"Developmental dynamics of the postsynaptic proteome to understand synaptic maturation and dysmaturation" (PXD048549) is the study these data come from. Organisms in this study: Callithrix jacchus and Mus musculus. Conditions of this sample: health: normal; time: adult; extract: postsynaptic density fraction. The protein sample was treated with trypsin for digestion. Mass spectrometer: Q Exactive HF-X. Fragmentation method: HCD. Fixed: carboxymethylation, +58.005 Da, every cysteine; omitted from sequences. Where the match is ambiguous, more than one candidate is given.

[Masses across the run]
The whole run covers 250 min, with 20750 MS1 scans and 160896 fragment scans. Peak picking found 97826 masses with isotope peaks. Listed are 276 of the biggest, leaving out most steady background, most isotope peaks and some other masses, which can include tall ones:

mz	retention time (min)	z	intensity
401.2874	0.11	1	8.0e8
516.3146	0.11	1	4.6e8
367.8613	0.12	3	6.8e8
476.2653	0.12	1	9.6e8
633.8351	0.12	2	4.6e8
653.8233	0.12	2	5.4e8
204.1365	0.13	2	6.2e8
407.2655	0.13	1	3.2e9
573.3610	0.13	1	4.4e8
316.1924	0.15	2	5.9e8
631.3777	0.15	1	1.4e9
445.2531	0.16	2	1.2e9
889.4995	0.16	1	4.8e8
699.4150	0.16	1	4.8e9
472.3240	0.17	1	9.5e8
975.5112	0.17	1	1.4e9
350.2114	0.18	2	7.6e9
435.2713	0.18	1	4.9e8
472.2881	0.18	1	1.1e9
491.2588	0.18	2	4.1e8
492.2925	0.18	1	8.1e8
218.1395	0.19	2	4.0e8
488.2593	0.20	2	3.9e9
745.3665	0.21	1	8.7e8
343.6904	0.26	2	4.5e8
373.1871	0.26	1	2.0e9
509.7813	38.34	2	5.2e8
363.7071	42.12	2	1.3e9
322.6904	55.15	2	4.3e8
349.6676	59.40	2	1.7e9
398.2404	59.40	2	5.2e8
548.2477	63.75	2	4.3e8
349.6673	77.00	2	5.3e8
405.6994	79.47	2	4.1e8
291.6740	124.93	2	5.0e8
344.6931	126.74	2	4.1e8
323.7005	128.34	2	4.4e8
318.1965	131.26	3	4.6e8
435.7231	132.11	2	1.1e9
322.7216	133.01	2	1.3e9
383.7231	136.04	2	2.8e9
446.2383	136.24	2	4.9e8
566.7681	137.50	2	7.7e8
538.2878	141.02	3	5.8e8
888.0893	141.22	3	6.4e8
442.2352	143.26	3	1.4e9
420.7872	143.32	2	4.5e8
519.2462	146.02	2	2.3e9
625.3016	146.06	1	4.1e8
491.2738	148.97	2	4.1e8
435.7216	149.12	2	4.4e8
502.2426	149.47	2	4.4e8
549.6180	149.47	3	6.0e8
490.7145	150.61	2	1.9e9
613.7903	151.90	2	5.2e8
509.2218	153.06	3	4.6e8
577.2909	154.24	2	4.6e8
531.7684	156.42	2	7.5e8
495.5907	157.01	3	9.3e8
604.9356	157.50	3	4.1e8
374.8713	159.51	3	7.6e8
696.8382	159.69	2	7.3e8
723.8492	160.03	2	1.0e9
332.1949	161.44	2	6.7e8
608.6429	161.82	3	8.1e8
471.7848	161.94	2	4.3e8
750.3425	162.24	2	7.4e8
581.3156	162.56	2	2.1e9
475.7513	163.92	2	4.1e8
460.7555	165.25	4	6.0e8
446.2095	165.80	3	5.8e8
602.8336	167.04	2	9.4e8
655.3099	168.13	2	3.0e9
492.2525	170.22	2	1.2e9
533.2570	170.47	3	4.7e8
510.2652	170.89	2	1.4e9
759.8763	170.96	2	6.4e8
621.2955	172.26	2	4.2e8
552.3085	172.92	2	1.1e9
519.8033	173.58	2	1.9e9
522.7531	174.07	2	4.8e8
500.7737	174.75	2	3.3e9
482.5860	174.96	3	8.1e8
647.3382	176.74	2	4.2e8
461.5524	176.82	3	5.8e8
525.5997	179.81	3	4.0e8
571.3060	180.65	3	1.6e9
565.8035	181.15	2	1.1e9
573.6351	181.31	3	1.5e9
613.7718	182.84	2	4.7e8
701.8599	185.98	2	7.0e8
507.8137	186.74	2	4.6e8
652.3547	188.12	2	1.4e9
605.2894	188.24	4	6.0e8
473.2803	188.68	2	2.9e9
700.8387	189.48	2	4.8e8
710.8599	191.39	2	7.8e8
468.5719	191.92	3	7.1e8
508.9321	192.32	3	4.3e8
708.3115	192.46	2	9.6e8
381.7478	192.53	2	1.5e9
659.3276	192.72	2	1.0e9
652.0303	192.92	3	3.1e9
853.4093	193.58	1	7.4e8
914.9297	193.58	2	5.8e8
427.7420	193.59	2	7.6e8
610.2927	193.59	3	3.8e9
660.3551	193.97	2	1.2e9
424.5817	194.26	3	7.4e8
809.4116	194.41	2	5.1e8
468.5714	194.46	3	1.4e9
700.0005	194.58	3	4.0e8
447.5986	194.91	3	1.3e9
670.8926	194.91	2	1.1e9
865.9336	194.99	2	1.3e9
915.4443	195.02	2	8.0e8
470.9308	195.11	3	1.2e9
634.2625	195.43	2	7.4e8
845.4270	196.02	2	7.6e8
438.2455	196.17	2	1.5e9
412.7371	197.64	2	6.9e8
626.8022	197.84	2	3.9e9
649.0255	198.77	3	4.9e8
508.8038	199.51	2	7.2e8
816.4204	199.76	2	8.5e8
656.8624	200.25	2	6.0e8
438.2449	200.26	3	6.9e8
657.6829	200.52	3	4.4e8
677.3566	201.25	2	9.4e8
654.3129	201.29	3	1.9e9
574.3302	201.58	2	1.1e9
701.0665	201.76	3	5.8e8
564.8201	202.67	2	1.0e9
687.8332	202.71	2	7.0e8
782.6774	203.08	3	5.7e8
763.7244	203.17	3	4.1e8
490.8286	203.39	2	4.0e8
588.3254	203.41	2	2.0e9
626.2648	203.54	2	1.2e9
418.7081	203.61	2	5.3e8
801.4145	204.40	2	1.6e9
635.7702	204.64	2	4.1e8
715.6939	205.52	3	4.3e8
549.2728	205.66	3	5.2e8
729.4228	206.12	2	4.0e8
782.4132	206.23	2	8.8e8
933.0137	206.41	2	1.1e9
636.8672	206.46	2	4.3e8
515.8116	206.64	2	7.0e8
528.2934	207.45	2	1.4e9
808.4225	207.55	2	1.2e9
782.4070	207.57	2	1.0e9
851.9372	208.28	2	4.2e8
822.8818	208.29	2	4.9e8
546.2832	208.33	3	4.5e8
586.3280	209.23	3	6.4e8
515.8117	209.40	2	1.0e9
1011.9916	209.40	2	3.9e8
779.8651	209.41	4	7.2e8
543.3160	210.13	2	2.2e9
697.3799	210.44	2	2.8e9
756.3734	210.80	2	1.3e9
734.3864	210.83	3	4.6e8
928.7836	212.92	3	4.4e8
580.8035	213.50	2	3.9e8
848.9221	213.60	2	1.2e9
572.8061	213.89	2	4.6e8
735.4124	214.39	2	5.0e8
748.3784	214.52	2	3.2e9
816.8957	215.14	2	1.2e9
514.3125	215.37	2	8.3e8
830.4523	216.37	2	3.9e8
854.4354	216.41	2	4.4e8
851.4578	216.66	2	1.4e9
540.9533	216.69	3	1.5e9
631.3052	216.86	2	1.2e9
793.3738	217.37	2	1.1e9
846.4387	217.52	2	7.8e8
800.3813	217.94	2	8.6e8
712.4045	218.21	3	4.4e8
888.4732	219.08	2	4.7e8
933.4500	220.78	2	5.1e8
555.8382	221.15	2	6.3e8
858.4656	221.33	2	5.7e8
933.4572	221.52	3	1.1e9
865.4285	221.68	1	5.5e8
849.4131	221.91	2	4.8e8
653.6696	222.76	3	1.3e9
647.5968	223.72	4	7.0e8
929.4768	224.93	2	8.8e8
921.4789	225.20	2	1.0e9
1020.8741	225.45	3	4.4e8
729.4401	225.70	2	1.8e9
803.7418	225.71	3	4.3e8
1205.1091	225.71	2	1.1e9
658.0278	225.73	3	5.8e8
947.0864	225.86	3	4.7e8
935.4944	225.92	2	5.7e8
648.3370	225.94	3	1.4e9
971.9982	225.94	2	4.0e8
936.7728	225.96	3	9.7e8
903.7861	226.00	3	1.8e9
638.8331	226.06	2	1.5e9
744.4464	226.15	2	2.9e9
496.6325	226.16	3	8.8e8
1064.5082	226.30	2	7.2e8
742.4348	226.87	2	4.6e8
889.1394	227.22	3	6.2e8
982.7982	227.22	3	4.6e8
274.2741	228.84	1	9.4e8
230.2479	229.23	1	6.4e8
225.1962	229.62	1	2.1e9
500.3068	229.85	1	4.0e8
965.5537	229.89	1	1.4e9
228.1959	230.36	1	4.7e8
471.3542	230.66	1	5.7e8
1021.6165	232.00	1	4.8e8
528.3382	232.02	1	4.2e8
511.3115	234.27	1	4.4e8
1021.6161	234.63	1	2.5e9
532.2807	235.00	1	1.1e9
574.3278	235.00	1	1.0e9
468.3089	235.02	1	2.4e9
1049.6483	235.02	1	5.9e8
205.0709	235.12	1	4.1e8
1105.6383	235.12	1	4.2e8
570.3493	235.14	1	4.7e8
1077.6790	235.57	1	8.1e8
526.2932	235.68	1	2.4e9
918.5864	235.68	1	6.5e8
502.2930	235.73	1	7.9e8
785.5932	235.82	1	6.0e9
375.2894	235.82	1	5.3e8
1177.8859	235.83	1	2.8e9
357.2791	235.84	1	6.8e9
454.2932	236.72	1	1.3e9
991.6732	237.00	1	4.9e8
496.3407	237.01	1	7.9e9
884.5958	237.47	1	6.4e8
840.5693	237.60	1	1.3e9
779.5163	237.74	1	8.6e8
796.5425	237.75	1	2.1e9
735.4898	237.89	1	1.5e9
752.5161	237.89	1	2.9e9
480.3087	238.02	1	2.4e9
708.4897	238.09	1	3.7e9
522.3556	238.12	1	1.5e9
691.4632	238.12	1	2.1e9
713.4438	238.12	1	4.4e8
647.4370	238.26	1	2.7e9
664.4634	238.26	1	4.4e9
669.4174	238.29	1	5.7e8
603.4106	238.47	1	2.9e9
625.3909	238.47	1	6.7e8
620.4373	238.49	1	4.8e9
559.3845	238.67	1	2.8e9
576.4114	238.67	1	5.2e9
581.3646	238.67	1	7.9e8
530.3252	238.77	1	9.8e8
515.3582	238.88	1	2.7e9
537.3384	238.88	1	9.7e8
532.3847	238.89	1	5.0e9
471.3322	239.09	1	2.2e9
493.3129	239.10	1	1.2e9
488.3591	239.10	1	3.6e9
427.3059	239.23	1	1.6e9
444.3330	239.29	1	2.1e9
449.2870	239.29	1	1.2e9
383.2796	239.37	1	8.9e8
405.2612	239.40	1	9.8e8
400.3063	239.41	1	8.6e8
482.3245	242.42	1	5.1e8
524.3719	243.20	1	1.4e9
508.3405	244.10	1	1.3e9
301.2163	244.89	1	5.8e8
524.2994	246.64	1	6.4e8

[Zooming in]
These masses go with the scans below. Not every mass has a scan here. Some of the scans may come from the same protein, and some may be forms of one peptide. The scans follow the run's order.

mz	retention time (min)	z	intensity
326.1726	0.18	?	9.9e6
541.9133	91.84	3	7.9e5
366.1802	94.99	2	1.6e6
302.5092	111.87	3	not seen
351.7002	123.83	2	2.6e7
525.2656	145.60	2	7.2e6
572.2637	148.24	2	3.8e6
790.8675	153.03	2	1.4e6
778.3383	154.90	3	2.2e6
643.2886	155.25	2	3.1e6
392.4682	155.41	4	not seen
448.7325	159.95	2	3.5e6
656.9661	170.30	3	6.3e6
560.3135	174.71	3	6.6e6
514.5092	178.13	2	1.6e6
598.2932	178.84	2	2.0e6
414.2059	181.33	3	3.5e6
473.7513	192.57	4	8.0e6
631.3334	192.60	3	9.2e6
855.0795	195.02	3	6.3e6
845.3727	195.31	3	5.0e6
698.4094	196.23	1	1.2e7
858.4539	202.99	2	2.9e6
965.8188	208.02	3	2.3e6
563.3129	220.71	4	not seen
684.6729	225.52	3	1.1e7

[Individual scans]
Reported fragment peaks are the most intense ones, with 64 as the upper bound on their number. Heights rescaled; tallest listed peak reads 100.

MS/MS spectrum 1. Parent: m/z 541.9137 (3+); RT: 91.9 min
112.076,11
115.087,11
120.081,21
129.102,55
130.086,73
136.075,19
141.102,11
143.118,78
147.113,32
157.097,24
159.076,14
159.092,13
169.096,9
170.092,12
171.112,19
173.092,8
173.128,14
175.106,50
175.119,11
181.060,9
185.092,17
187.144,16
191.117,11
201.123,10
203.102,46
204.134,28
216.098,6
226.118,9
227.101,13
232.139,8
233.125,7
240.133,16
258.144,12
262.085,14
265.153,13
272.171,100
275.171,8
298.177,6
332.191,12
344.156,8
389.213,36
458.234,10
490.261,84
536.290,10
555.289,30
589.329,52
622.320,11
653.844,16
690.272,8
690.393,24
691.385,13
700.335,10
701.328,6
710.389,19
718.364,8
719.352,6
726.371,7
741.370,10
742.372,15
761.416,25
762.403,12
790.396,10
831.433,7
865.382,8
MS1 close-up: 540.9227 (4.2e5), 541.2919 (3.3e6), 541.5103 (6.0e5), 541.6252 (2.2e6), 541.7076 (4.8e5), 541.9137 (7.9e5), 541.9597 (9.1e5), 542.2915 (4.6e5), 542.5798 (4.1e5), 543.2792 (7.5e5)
Fragment matches: y1 (175.119), y2 (232.139), y4 (458.234), y5 (555.289), b2 (171.112), y3-NH3 (344.156), a2 (143.118)
Leading candidate: IGQECHDVQPPEGR selected as M+1
Certainty: weak, 55%
From: Pleckstrin homology domain containing B1 (PLEKHB1, F7ILZ3), if the peptide is right

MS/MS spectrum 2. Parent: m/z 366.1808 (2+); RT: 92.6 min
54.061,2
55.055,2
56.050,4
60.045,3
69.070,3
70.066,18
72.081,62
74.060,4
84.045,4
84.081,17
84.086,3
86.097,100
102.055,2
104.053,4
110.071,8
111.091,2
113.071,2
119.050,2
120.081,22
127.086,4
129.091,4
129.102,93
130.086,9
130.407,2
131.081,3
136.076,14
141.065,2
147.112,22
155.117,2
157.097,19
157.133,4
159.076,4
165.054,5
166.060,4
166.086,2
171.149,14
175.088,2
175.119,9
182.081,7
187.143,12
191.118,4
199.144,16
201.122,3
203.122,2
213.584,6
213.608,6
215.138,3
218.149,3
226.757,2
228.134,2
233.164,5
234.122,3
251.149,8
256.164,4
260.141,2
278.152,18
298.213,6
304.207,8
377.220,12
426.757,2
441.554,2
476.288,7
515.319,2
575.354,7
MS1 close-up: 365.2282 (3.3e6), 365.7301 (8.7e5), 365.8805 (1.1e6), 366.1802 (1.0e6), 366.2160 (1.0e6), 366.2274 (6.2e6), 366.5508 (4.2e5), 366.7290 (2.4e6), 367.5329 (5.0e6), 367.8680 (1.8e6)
Fragment matches: nothing assigned
Leading candidate: no peptide assigned

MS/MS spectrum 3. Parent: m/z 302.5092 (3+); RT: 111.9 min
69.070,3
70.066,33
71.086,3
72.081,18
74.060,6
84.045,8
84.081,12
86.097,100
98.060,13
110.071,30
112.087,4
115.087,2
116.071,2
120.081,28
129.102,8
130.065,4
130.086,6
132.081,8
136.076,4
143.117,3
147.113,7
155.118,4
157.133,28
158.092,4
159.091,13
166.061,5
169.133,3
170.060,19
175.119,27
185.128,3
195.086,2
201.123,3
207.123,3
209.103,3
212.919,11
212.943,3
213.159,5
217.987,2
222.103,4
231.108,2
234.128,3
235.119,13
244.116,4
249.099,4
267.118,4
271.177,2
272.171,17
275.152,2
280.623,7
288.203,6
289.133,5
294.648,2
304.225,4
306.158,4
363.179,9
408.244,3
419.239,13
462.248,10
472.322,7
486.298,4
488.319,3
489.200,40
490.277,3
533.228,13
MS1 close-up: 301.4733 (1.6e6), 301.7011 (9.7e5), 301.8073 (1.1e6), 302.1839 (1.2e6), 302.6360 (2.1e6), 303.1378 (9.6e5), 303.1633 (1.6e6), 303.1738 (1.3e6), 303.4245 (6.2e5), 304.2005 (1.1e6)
Fragment matches: nothing assigned
Leading candidate: no peptide assigned

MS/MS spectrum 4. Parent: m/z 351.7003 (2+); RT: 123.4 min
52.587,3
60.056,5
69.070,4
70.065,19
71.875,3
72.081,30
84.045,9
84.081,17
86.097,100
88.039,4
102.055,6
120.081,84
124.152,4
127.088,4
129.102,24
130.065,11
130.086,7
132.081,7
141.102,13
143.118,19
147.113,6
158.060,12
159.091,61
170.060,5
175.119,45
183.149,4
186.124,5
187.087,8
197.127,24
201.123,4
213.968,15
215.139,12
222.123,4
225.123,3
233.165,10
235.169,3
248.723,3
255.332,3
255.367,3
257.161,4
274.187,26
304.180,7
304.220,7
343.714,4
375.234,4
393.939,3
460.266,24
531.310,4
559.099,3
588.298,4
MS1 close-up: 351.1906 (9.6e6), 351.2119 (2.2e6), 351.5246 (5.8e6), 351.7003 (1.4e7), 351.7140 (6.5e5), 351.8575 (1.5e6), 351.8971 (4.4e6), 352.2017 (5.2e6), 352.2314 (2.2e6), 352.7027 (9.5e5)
Fragment matches: nothing assigned
Leading candidate: unidentified

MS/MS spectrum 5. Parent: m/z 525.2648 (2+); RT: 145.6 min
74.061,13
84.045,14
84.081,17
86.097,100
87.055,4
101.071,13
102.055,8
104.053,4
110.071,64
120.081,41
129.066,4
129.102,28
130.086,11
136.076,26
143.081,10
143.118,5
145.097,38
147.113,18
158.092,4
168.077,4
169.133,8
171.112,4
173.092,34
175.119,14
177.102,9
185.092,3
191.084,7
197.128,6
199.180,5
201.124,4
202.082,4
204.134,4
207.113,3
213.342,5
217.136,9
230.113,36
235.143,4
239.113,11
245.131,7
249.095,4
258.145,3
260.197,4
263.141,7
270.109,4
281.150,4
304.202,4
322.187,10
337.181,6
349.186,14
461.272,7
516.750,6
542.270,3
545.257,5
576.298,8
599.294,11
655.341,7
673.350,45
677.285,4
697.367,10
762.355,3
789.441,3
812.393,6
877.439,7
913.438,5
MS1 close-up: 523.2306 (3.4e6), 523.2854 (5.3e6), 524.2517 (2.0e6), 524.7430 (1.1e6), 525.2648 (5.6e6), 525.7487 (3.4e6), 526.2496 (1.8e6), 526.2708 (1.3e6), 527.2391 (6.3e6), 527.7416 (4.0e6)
Fragment matches: y1 (147.113), y2 (204.134), y5 (461.272), y6 (576.298), y7 (673.350), y7(2+) (337.181), y9 (877.439), b2 (173.092), b3 (230.113), y1-H2O (129.102), y1-NH3 (130.086), y7-H2O (655.341), a1 (74.061), a2 (145.097), precursor-NH3(2+) (516.750), int AG-CO (101.071), int AG (129.066), int LG-CO (143.118), int LG (171.112), int SL (201.124), int GSL (258.145), int PN[+0.9840]G (270.109), K-NH3 immonium (84.081), L/I immonium (86.097), F immonium (120.081)
Leading candidate: TAGFPN[+0.9840]GSLGK
Certainty: very strong, 99%
From: G protein-coupled receptor class C group 5 member B (GPRC5B, A0A2R8MIT7)

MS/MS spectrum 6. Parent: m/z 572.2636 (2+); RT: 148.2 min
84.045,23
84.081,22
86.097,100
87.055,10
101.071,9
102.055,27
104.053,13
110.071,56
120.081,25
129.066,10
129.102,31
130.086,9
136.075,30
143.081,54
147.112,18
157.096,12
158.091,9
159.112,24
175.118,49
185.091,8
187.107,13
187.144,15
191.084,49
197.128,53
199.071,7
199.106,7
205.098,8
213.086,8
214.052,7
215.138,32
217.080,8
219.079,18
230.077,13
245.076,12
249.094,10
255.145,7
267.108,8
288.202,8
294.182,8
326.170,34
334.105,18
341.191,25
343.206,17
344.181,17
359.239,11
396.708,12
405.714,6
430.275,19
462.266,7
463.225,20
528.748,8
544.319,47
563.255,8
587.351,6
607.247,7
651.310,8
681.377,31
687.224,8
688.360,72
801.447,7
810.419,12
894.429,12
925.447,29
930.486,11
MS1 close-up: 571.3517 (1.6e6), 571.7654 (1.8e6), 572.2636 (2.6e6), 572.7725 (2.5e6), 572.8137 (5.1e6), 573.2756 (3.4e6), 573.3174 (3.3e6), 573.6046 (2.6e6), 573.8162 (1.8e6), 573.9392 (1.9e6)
Fragment matches: y1 (175.118), y2 (288.202), y3 (359.239), y4 (430.275), y5 (544.319), y6 (681.377), y6(2+) (341.191), y7 (810.419), y7(2+) (405.714), y8 (925.447), y8(2+) (463.225), y9(2+) (528.748), b2 (219.079), b3 (334.105), y1-NH3 (158.091), y7-H2O(2+) (396.708), a2 (191.084), precursor-H2O(2+) (563.255), int AA (143.081), int DE-CO (217.080), int DE (245.076), int EH (267.108), E-H2O immonium (84.045), L/I immonium (86.097), N immonium (87.055), E immonium (102.055), M immonium (104.053), H immonium (110.071)
Leading candidate: SMDEHNAALR
Certainty: very strong, 99%
From: G protein-coupled receptor class C group 5 member B (GPRC5B, A0A2R8MIT7)

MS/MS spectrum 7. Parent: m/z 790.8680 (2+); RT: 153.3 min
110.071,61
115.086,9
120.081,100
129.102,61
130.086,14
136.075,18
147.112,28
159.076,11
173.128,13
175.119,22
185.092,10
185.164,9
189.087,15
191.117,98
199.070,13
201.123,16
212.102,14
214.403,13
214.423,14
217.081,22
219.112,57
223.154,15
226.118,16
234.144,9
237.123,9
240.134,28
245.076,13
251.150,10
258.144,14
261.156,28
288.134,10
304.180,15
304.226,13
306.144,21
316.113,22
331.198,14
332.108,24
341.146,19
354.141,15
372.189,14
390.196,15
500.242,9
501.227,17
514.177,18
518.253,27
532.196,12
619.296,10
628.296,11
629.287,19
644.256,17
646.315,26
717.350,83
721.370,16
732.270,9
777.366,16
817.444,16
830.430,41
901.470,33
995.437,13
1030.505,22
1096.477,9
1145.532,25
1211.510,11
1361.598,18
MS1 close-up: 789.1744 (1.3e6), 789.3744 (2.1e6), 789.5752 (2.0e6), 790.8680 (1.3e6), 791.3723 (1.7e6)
Fragment matches: y1 (147.112), y2 (261.156), y3 (390.196), y4 (518.253), y5 (646.315), y6 (717.350), y7 (830.430), y8 (901.470), y9 (1030.505), y10 (1145.532), y12 (1361.598), b2 (219.112), b3 (306.144), y1-H2O (129.102), y1-NH3 (130.086), y3-H2O (372.189), y4-H2O (500.242), y4-NH3 (501.227), y5-H2O (628.296), y5-NH3 (629.287), b3-H2O (288.134), b5-H2O (532.196), b7-H2O (732.270), a2 (191.117), int SE-CO (189.087), int SE-H2O (199.070), int SE (217.081), int ED (245.076), int DEA (316.113), int SED (332.108), F immonium (120.081)
Leading candidate: AFSEDEALAQQENK selected as M+1
Certainty: very strong, 99%
From: Rho GTPase activating protein 39 (ARHGAP39, A0A5F4VV19)

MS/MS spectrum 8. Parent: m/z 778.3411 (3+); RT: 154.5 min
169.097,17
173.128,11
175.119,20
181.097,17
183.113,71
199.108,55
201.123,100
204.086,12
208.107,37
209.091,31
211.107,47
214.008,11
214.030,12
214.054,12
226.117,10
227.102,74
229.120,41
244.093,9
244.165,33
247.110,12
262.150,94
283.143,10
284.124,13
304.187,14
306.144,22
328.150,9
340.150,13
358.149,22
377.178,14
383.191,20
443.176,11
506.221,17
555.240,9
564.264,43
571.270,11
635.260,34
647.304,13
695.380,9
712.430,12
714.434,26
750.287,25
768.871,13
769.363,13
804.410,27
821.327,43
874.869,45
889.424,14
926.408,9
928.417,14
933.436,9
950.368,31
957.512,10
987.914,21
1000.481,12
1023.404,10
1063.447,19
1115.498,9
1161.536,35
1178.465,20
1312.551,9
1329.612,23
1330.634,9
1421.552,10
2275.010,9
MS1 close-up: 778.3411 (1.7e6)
Fragment matches: y1 (175.119), y2 (262.150), y3 (377.178), y4 (506.221), y5 (635.260), y6 (750.287), y7 (821.327), y8 (950.368), y9 (1063.447), y10 (1178.465), y15(2+) (874.869), y17(2+) (987.914), b2 (229.120), b2-H2O (211.107), b3-H2O (340.150), a2 (201.123), int EPT (328.150), int PTED (443.176), int PTEDK (571.270)
Leading candidate: EVEPEPTEDKDLEADEEDSR selected as M+1
Certainty: very strong, 99%
From: Eukaryotic translation initiation factor 2 subunit 2 (A0A5F4W319)

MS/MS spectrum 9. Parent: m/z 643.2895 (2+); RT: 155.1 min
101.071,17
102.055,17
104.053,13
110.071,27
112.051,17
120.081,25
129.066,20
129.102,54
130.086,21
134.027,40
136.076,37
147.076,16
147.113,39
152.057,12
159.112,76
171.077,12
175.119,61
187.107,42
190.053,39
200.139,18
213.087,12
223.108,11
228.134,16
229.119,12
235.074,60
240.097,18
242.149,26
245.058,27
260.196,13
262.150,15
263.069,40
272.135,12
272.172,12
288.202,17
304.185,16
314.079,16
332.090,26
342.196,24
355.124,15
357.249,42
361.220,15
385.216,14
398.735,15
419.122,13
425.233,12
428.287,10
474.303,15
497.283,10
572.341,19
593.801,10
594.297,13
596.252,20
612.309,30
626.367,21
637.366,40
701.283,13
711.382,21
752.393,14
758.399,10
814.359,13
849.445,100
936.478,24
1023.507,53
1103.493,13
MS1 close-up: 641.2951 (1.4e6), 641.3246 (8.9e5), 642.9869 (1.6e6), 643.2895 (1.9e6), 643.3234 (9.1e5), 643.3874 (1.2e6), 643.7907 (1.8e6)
Fragment matches: y1 (175.119), y2 (262.150), y3 (361.220), y4 (474.303), y5 (637.366), y6 (752.393), y7 (849.445), y8 (936.478), y9 (1023.507), b2 (263.069), b2-H2O (245.058), b3-H2O (332.090), b4-H2O (419.122), a1 (134.027), a2 (235.074), Y immonium (136.076)
Leading candidate: CTSSPDYLVSR
Certainty: very strong, 99%
From: Huntingtin-interacting protein 1-related protein (HIP1R, A0A8I3WFP0)

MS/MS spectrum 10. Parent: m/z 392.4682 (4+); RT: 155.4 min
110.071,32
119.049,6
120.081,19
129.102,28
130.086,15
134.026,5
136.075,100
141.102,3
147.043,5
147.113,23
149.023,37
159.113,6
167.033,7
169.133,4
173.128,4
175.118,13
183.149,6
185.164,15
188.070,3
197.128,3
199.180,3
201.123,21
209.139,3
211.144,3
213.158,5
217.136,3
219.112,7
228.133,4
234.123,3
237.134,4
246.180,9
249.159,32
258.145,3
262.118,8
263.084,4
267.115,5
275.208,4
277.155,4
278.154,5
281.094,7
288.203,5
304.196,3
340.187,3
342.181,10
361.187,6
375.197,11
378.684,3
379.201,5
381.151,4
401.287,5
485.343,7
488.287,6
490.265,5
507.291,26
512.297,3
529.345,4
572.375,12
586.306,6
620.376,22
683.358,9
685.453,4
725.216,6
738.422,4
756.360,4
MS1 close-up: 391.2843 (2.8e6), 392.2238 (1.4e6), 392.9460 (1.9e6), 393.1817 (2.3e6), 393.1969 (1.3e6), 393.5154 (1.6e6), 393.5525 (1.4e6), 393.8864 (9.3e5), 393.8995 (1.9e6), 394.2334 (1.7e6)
Fragment matches: y1 (175.118), y2 (288.203), y3 (401.287), y6 (738.422), b3 (381.151), H immonium (110.071)
Leading candidate: HNELVHVHAELLR
Certainty: strong, 90%
From: Huntingtin-interacting protein 1-related protein (HIP1R, A0A8I3WFP0)

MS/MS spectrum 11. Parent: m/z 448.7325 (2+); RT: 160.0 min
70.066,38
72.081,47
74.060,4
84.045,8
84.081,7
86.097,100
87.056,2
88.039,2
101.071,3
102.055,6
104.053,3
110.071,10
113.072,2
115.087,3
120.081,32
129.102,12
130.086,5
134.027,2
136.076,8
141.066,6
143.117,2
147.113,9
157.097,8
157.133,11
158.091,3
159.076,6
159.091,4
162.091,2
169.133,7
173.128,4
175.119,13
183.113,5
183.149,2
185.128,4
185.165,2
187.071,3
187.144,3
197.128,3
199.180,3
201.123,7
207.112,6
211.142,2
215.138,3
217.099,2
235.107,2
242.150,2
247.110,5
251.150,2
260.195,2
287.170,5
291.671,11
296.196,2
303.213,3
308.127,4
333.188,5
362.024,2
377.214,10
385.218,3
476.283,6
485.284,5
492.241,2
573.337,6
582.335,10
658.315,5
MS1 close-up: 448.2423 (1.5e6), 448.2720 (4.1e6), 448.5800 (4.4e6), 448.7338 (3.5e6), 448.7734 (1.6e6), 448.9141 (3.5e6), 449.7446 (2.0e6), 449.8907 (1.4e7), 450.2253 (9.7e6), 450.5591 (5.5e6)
Fragment matches: y1 (147.113), y2 (308.127), y4 (492.241), b2 (235.107), y1-H2O (129.102), y1-NH3 (130.086), b2-H2O (217.099), a2 (207.112), int SA-H2O (141.066), int AL-CO (157.133), int SA (159.076), int AL (185.128), int AVA (242.150), V immonium (72.081), K-NH3 immonium (84.081), L/I immonium (86.097), F immonium (120.081)
Leading candidate: FSAVALCK
Certainty: strong, 90%
From: Ubiquitin carboxyl-terminal hydrolase (UCHL1, U3FKC1)

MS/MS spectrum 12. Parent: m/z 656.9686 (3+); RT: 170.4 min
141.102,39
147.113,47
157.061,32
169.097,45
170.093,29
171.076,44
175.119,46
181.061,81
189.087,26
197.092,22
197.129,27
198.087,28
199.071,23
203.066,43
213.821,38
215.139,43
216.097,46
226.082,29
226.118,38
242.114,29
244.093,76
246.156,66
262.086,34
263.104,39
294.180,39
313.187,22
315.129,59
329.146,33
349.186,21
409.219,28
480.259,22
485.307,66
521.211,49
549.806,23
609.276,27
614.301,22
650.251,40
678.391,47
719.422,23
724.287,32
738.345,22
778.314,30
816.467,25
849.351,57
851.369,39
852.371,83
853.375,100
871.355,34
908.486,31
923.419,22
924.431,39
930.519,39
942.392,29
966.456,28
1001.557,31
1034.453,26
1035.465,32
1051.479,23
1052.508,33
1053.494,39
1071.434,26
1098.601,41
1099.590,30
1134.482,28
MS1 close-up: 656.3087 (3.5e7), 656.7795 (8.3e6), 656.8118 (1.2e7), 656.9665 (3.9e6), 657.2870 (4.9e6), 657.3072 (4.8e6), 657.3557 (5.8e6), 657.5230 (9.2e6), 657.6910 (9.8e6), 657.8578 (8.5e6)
Fragment matches: y1 (175.119), y4 (521.211), y5 (650.251), y6 (778.314), y7 (849.351), y10 (1134.482), b2 (244.093), b3 (315.129), b2-H2O (226.082), a2 (216.097)
Leading candidate: NEAIQAAHDAVAQEGQCR
Certainty: strong, 90%
From: Ubiquitin carboxyl-terminal hydrolase (UCHL1, U3FKC1)

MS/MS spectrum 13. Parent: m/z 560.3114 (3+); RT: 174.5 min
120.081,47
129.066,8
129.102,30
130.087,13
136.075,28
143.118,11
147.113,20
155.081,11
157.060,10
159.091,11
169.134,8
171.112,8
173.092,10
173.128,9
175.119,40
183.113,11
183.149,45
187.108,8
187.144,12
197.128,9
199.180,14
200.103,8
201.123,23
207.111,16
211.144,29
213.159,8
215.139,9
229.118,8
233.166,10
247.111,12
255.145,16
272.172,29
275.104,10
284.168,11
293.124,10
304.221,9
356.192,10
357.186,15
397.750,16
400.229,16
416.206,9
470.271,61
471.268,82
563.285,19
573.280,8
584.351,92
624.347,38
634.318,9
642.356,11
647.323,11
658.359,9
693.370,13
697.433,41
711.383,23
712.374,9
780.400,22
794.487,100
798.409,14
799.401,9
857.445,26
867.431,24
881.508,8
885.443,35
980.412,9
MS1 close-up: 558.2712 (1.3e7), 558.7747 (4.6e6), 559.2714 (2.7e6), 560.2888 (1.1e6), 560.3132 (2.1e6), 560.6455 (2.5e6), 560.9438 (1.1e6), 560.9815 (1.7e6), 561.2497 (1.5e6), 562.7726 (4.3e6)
Fragment matches: y1 (175.119), y2 (272.172), y3 (400.229), y4 (471.268), y5 (584.351), y6 (697.433), y7 (794.487), y7(2+) (397.750), b3 (357.186), b4 (470.271), b5(2+) (284.168), b6 (624.347), b7 (711.383), b7(2+) (356.192), b8 (798.409), b9 (885.443), y2-NH3 (255.145), b7-H2O (693.370), b8-H2O (780.400), b9-H2O (867.431), a9 (857.445), int PG (155.081), int LP-CO (183.149), int AQ (200.103), int LP (211.144)
Leading candidate: RAELPGSSSPLLAQPR
Certainty: very strong, 99%
From: Rho GTPase activating protein 39 (ARHGAP39, A0A5F4VV19)

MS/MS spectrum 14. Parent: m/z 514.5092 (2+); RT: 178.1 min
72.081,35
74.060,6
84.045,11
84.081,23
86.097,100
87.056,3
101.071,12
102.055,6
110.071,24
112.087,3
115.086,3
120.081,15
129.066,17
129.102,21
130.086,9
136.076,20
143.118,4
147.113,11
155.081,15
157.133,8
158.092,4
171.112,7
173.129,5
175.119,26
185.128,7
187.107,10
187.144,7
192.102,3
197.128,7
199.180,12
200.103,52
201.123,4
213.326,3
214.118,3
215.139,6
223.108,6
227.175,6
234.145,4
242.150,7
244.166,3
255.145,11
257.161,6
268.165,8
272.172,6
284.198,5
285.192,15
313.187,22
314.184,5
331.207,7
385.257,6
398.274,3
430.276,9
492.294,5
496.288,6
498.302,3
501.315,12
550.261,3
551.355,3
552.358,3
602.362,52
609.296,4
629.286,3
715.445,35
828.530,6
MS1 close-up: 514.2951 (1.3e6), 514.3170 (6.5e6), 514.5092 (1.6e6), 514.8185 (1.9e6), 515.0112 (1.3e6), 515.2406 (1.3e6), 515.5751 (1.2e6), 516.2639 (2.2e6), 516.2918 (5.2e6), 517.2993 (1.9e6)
Fragment matches: nothing assigned
Leading candidate: no reliable match
A peptide near this m/z would explain some peaks: GAALITAVGVR, charge 2, m/z 514.32; its peaks: b2 (129.066), y1 (175.119), b3 (200.103), b4 (313.187), y3 (331.207), y4 (430.276), y5 (501.315), y6 (602.362), y7 (715.445), y8 (828.530)

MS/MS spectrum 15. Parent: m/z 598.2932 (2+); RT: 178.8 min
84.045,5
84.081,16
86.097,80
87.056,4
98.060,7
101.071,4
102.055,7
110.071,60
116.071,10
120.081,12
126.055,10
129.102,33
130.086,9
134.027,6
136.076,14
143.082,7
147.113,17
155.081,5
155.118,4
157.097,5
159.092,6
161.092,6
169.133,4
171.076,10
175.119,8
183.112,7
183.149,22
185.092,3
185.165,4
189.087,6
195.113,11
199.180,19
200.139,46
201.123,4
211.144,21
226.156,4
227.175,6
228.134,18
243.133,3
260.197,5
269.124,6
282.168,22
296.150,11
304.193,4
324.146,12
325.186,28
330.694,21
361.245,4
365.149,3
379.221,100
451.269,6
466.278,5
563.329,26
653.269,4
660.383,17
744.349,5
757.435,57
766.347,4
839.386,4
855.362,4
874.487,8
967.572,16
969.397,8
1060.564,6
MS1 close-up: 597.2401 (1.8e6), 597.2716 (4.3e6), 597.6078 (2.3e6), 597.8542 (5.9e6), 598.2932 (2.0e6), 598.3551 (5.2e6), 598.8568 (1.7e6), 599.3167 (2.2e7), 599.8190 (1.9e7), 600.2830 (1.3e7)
Fragment matches: y1 (147.113), y7 (855.362), y8 (969.397), b2 (227.175), y1-H2O (129.102), y1-NH3 (130.086), a2 (199.180), K-NH3 immonium (84.081), L/I immonium (86.097), N immonium (87.056)
Leading candidate: ILNSCTDLMK
Certainty: strong, 90%
From: Huntingtin-interacting protein 1-related protein (HIP1R, A0A8I3WFP0)
Likely interfering peptide: NLPLPPPPPPR, charge 2, m/z 597.85; its peaks: y1 (175.119), b2 (228.134), b3 (325.186), y4 (466.278), y5 (563.329), y6 (660.383), y7 (757.435), y9 (967.572)

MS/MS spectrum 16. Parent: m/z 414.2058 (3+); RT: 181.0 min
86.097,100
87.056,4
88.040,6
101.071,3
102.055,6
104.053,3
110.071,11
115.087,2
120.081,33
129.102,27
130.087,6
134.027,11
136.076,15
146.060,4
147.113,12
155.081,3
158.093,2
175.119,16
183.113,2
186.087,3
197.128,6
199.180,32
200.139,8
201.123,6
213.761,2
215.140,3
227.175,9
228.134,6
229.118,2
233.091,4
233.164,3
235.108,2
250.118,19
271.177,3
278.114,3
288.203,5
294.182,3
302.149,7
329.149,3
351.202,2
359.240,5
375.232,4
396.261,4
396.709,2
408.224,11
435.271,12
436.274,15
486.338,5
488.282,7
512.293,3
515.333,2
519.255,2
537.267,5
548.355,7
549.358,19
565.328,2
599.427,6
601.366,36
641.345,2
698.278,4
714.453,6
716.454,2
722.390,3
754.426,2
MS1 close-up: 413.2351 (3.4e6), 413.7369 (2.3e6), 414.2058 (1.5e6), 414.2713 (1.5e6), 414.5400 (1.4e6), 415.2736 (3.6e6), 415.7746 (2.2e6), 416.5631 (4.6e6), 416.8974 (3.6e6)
Fragment matches: y1 (147.113), y2 (294.182), y3 (351.202), y4 (408.224), y5 (537.267), y6 (698.278), b4 (396.261), y1-H2O (129.102), y1-NH3 (130.087), y5-H2O (519.255), int PGF (302.149), L/I immonium (86.097), E immonium (102.055), F immonium (120.081)
Leading candidate: KIPGFCEGGFK
Certainty: very strong, 99%
From: Serine incorporator 3 (SERINC3, F7DZ63)

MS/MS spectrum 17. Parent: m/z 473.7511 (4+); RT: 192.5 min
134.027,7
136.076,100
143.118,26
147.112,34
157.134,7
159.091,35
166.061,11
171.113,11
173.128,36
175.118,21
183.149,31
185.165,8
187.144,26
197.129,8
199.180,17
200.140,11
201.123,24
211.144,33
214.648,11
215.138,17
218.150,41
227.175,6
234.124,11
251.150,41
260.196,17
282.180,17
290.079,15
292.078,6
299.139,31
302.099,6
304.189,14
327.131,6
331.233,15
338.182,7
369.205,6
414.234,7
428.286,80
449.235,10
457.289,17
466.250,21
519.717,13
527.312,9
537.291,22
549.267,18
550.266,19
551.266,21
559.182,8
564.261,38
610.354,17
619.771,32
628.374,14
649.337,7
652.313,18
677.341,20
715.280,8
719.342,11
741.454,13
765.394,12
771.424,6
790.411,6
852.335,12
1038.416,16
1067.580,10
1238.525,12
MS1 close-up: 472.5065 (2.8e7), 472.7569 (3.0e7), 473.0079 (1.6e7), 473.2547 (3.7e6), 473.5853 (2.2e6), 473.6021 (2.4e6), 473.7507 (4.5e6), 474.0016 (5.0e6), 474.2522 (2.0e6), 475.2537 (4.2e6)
Fragment matches: y1 (147.112), y2 (218.150), y3 (331.233), y4 (428.286), y4(2+) (214.648), b2 (201.123), b10 (1238.525), b10(2+) (619.771), y2-H2O (200.140), a2 (173.128), int PLA (282.180), int PQGCD (559.182), W immonium (159.091)
Leading candidate: TVWHRPQGCDIIPLAK
Certainty: strong, 90%
From: Rho GTPase activating protein 39 (ARHGAP39, A0A5F4VV19)

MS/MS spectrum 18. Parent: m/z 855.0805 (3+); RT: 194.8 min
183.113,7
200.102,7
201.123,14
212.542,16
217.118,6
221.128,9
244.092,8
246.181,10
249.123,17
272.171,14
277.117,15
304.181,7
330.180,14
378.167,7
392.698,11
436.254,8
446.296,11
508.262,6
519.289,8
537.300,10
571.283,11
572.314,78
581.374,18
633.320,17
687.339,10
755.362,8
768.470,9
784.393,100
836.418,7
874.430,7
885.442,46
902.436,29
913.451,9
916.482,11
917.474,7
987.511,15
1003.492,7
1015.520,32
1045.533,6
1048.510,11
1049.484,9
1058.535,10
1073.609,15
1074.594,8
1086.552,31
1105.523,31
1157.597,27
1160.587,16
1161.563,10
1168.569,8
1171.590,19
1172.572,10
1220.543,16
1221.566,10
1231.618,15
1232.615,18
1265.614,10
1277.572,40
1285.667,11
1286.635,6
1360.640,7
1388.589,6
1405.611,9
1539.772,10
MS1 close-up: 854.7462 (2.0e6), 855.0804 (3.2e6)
Fragment matches: y6 (572.314), y7 (687.339), y8 (784.393), y8(2+) (392.698), y9 (885.442), y10 (1048.510), y11 (1105.523), y12 (1220.543), y13 (1277.572), y14 (1405.611), b5 (571.283), b7 (755.362), b8 (902.436), b9 (1015.520), b9(2+) (508.262), b10 (1086.552), b11 (1157.597), b12 (1285.667), y14-NH3 (1388.589), int AQ (200.102)
Leading candidate: VADREPSFLAAQGN[+0.9840]GYTPDGPSGVR selected as M+1
Certainty: strong, 90%
From: Rho GTPase activating protein 39 (ARHGAP39, A0A5F4VV19)

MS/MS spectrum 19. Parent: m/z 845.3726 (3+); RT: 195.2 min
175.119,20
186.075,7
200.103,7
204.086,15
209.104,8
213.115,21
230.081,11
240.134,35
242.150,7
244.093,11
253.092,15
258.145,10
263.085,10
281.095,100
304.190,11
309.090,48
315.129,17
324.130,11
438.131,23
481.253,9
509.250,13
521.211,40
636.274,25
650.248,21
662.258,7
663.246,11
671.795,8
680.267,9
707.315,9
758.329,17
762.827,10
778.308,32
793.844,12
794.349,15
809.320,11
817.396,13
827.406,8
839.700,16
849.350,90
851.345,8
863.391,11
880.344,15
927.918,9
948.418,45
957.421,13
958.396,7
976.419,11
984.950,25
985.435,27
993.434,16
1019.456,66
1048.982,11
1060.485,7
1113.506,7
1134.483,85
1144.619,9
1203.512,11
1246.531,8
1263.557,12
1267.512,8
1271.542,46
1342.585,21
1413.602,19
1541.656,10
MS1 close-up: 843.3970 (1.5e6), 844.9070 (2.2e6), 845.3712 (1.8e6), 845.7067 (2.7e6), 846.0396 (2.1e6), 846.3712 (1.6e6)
Compared with scan 12, the neutral mass is about 565.21 Da heavier. The peaks in common include that scan's y1, y4, y5, y6, y7 and y10. Shifted by that mass: that scan's b2 to 809.320 (b6 here), b3 to 880.344 (b7 here).
Fragment matches: y1 (175.119), y4 (521.211), y5 (650.248), y6 (778.308), y7 (849.350), y8 (948.418), y9 (1019.456), y10 (1134.483), y11 (1271.542), y11(2+) (636.274), y12 (1342.585), y12(2+) (671.795), y13 (1413.602), y13(2+) (707.315), y14 (1541.656), y16(2+) (863.391), y17(2+) (927.918), y18(2+) (984.950), y19(2+) (1048.982), y20(2+) (1113.506), b2 (309.090), b3 (438.131), b5 (680.267), b6 (809.320), b7 (880.344), b8 (993.434), b11 (1263.557), b13(2+) (758.329), b14(2+) (793.844), y14-NH3(2+) (762.827), b5-H2O (662.258), b5-NH3 (663.246), b8-NH3 (976.419), b11-NH3 (1246.531), a2 (281.095), precursor-NH3(3+) (839.700), int QA (200.103), int AH (209.104), int EK-H2O (240.134), int IQ (242.150), int NE (244.093), int HD (253.092), int EK (258.145), int NEA (315.129), int AHD (324.130), b14(2+) iso1 (794.349)
Leading candidate: CFEKNEAIQAAHDAVAQEGQCR
Certainty: very strong, 99%
From: Ubiquitin carboxyl-terminal hydrolase (UCHL1, U3FKC1)

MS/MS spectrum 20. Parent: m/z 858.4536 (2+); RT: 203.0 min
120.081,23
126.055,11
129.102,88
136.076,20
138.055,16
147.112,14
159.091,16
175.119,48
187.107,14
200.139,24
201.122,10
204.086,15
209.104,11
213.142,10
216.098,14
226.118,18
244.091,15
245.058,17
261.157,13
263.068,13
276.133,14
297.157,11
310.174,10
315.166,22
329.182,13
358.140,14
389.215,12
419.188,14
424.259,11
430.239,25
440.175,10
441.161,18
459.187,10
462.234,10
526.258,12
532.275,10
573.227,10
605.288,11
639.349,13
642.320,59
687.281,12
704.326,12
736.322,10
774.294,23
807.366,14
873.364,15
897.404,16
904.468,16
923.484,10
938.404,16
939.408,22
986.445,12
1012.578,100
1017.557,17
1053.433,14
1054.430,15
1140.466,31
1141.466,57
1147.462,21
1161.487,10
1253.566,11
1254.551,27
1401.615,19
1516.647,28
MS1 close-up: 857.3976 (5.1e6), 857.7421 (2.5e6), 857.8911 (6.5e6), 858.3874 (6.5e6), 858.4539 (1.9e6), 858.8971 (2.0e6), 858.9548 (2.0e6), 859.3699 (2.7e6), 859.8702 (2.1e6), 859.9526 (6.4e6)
Fragment matches: y1 (147.112), y2 (261.157), y9 (1012.578), b2 (263.068), b6 (704.326), y1-H2O (129.102), b2-H2O (245.058), b3-H2O (358.140), b4-H2O (459.187), b5-H2O (573.227)
Leading candidate: CTLTNIPQTQALLNK
Certainty: strong, 90%
From: SEC24 homolog B, COPII coat complex component (SEC24B, F7I9V4)

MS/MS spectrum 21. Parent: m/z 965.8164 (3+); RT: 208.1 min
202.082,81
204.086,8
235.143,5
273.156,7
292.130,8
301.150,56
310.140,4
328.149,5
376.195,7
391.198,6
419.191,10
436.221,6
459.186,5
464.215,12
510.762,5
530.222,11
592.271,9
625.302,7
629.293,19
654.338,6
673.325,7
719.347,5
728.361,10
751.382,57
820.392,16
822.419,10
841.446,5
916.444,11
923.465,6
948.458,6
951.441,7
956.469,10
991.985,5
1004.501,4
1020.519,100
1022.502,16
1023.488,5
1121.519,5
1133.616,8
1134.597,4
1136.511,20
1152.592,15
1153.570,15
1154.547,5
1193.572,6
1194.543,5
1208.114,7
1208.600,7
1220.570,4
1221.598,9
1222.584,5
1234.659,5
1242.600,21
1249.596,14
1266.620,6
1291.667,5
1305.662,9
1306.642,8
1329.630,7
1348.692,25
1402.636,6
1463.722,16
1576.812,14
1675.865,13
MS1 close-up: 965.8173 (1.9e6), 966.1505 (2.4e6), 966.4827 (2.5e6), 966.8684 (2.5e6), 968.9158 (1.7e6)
Fragment matches: y6 (654.338), y7 (751.382), y7(2+) (376.195), y8 (822.419), y9 (923.465), y10 (1020.519), y10(2+) (510.762), y11 (1133.616), y12 (1234.659), y13 (1291.667), y14 (1348.692), y15 (1463.722), y16 (1576.812), y17 (1675.865), y23(2+) (1152.592), b2 (202.082), b3 (301.150), b4 (464.215), b5 (592.271), b11 (1220.570), y24-NH3(2+) (1208.114), a3 (273.156), a4 (436.221), int YQ (292.130), int PTE-H2O (310.140), int PTE (328.149), int VYQ (391.198), int PTEMAV (629.293)
Leading candidate: SNVYQPTEMAVVLN[+0.9840]GGTIPTAPPSHTGR
Certainty: very strong, 99%
From: G protein-coupled receptor class C group 5 member B (GPRC5B, A0A2R8MIT7)

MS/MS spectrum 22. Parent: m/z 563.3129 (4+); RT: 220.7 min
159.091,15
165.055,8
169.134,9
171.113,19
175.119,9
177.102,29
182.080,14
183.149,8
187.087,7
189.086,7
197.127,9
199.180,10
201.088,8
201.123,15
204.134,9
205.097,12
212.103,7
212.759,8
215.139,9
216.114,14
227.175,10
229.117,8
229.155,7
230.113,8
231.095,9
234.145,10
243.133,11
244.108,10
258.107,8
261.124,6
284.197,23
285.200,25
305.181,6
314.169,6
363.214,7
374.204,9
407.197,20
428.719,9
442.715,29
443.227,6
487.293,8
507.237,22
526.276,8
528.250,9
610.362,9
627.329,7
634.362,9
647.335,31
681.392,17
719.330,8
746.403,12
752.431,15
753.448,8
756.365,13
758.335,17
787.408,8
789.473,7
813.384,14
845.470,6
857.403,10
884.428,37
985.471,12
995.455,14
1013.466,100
Fragment matches: y2 (204.134), y3 (305.181), y7 (753.448), y12(2+) (634.362), b2 (171.113), W immonium (159.091)
Leading candidate: AVGWGATQLVEAADKVVLHTGK
Certainty: weak, 60%
From: Huntingtin-interacting protein 1-related protein (HIP1R, A0A8I3WFP0), if the peptide is right

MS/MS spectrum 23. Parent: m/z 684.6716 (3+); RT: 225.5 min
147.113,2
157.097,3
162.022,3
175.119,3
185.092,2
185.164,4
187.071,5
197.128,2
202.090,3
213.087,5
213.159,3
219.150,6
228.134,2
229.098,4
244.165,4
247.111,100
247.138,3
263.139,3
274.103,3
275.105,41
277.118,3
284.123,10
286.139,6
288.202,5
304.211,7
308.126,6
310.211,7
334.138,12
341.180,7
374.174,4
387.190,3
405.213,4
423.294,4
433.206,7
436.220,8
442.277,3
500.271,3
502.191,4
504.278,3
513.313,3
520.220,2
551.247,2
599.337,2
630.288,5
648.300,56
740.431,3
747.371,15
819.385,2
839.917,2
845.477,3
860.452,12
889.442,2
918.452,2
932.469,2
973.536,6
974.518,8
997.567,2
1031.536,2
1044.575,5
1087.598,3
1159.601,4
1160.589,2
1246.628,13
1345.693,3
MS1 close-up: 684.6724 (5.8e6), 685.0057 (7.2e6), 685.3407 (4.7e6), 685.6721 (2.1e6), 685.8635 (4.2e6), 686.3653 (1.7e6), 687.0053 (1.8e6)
Fragment matches: y1 (147.113), y2 (308.126), y3 (436.220), y4 (551.247), y5 (648.300), y6 (747.371), y7 (860.452), y8 (973.536), y9 (1044.575), y10 (1159.601), y11 (1246.628), y12 (1345.693), y15(2+) (839.917), y16(2+) (889.442), b2 (275.105), b3 (374.174), y5-H2O (630.288), a2 (247.111), int VG (157.097), int PD-CO (185.092), int LV-CO (185.164), int GE (187.071), int VP (197.128), int PD (213.087), int LV (213.159), int SDA (274.103), int EF (277.118), int VGE (286.139), int LVP (310.211), int GEF (334.138), int PDK (341.180), int LLVP (423.294), int VGEF (433.206)
Leading candidate: CLVGEFVSDALLVPDKCK
Certainty: very strong, 99%
From: Amyloid-beta A4 protein (APP, U3EFG5)

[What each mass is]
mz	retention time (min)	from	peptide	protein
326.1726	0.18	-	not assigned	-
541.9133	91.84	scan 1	IGQECHDVQPPEGR selected as M+1 (uncertain)	PLEKHB1, if the peptide is right
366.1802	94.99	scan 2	not assigned	-
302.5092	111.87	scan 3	not assigned	-
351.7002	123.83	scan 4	not assigned	-
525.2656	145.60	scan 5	TAGFPN[+0.9840]GSLGK	GPRC5B
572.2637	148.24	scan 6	SMDEHNAALR	GPRC5B
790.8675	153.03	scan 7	AFSEDEALAQQENK selected as M+1	ARHGAP39
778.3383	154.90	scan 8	EVEPEPTEDKDLEADEEDSR selected as M+1	Eukaryotic translation initiation factor 2 subunit 2 (A0A5F4W319)
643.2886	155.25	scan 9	CTSSPDYLVSR	HIP1R
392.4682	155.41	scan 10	HNELVHVHAELLR	HIP1R
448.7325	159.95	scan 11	FSAVALCK	UCHL1
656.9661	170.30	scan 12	NEAIQAAHDAVAQEGQCR	UCHL1
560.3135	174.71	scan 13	RAELPGSSSPLLAQPR	ARHGAP39
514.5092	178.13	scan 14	not assigned	-
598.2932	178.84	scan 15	ILNSCTDLMK	HIP1R
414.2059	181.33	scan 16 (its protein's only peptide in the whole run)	KIPGFCEGGFK	SERINC3 (rests on one peptide)
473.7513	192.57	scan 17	TVWHRPQGCDIIPLAK	ARHGAP39
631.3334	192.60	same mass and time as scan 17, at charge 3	TVWHRPQGCDIIPLAK	ARHGAP39
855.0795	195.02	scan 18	VADREPSFLAAQGN[+0.9840]GYTPDGPSGVR selected as M+1	ARHGAP39
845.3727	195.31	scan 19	CFEKNEAIQAAHDAVAQEGQCR	UCHL1
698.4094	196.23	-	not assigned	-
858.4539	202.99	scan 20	CTLTNIPQTQALLNK	SEC24B
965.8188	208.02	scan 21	SNVYQPTEMAVVLN[+0.9840]GGTIPTAPPSHTGR	GPRC5B
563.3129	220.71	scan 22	AVGWGATQLVEAADKVVLHTGK (uncertain)	HIP1R, if the peptide is right
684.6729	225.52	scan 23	CLVGEFVSDALLVPDKCK	APP

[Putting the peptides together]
- Scans 5, 6 and 21: 3 peptides of G protein-coupled receptor class C group 5 member B (GPRC5B, A0A2R8MIT7). These scans cover residues 337-357 and 373-400 of its 403 residues.
- Scans 7, 13, 17 and 18: 4 peptides of Rho GTPase activating protein 39 (ARHGAP39, A0A5F4VV19). These scans cover residues 90-105, 217-241, 278-293 and 602-615 of its 1260 residues.
- Scans 9, 10 and 15: 3 peptides of Huntingtin-interacting protein 1-related protein (HIP1R, A0A8I3WFP0). These scans cover residues 454-466, 650-660 and 823-832 of its 1072 residues. Scan 22 may belong here too.
- Scans 11, 12 and 19: 3 peptides of Ubiquitin carboxyl-terminal hydrolase (UCHL1, U3FKC1). These scans cover residues 132-153 and 214-221 of its 223 residues.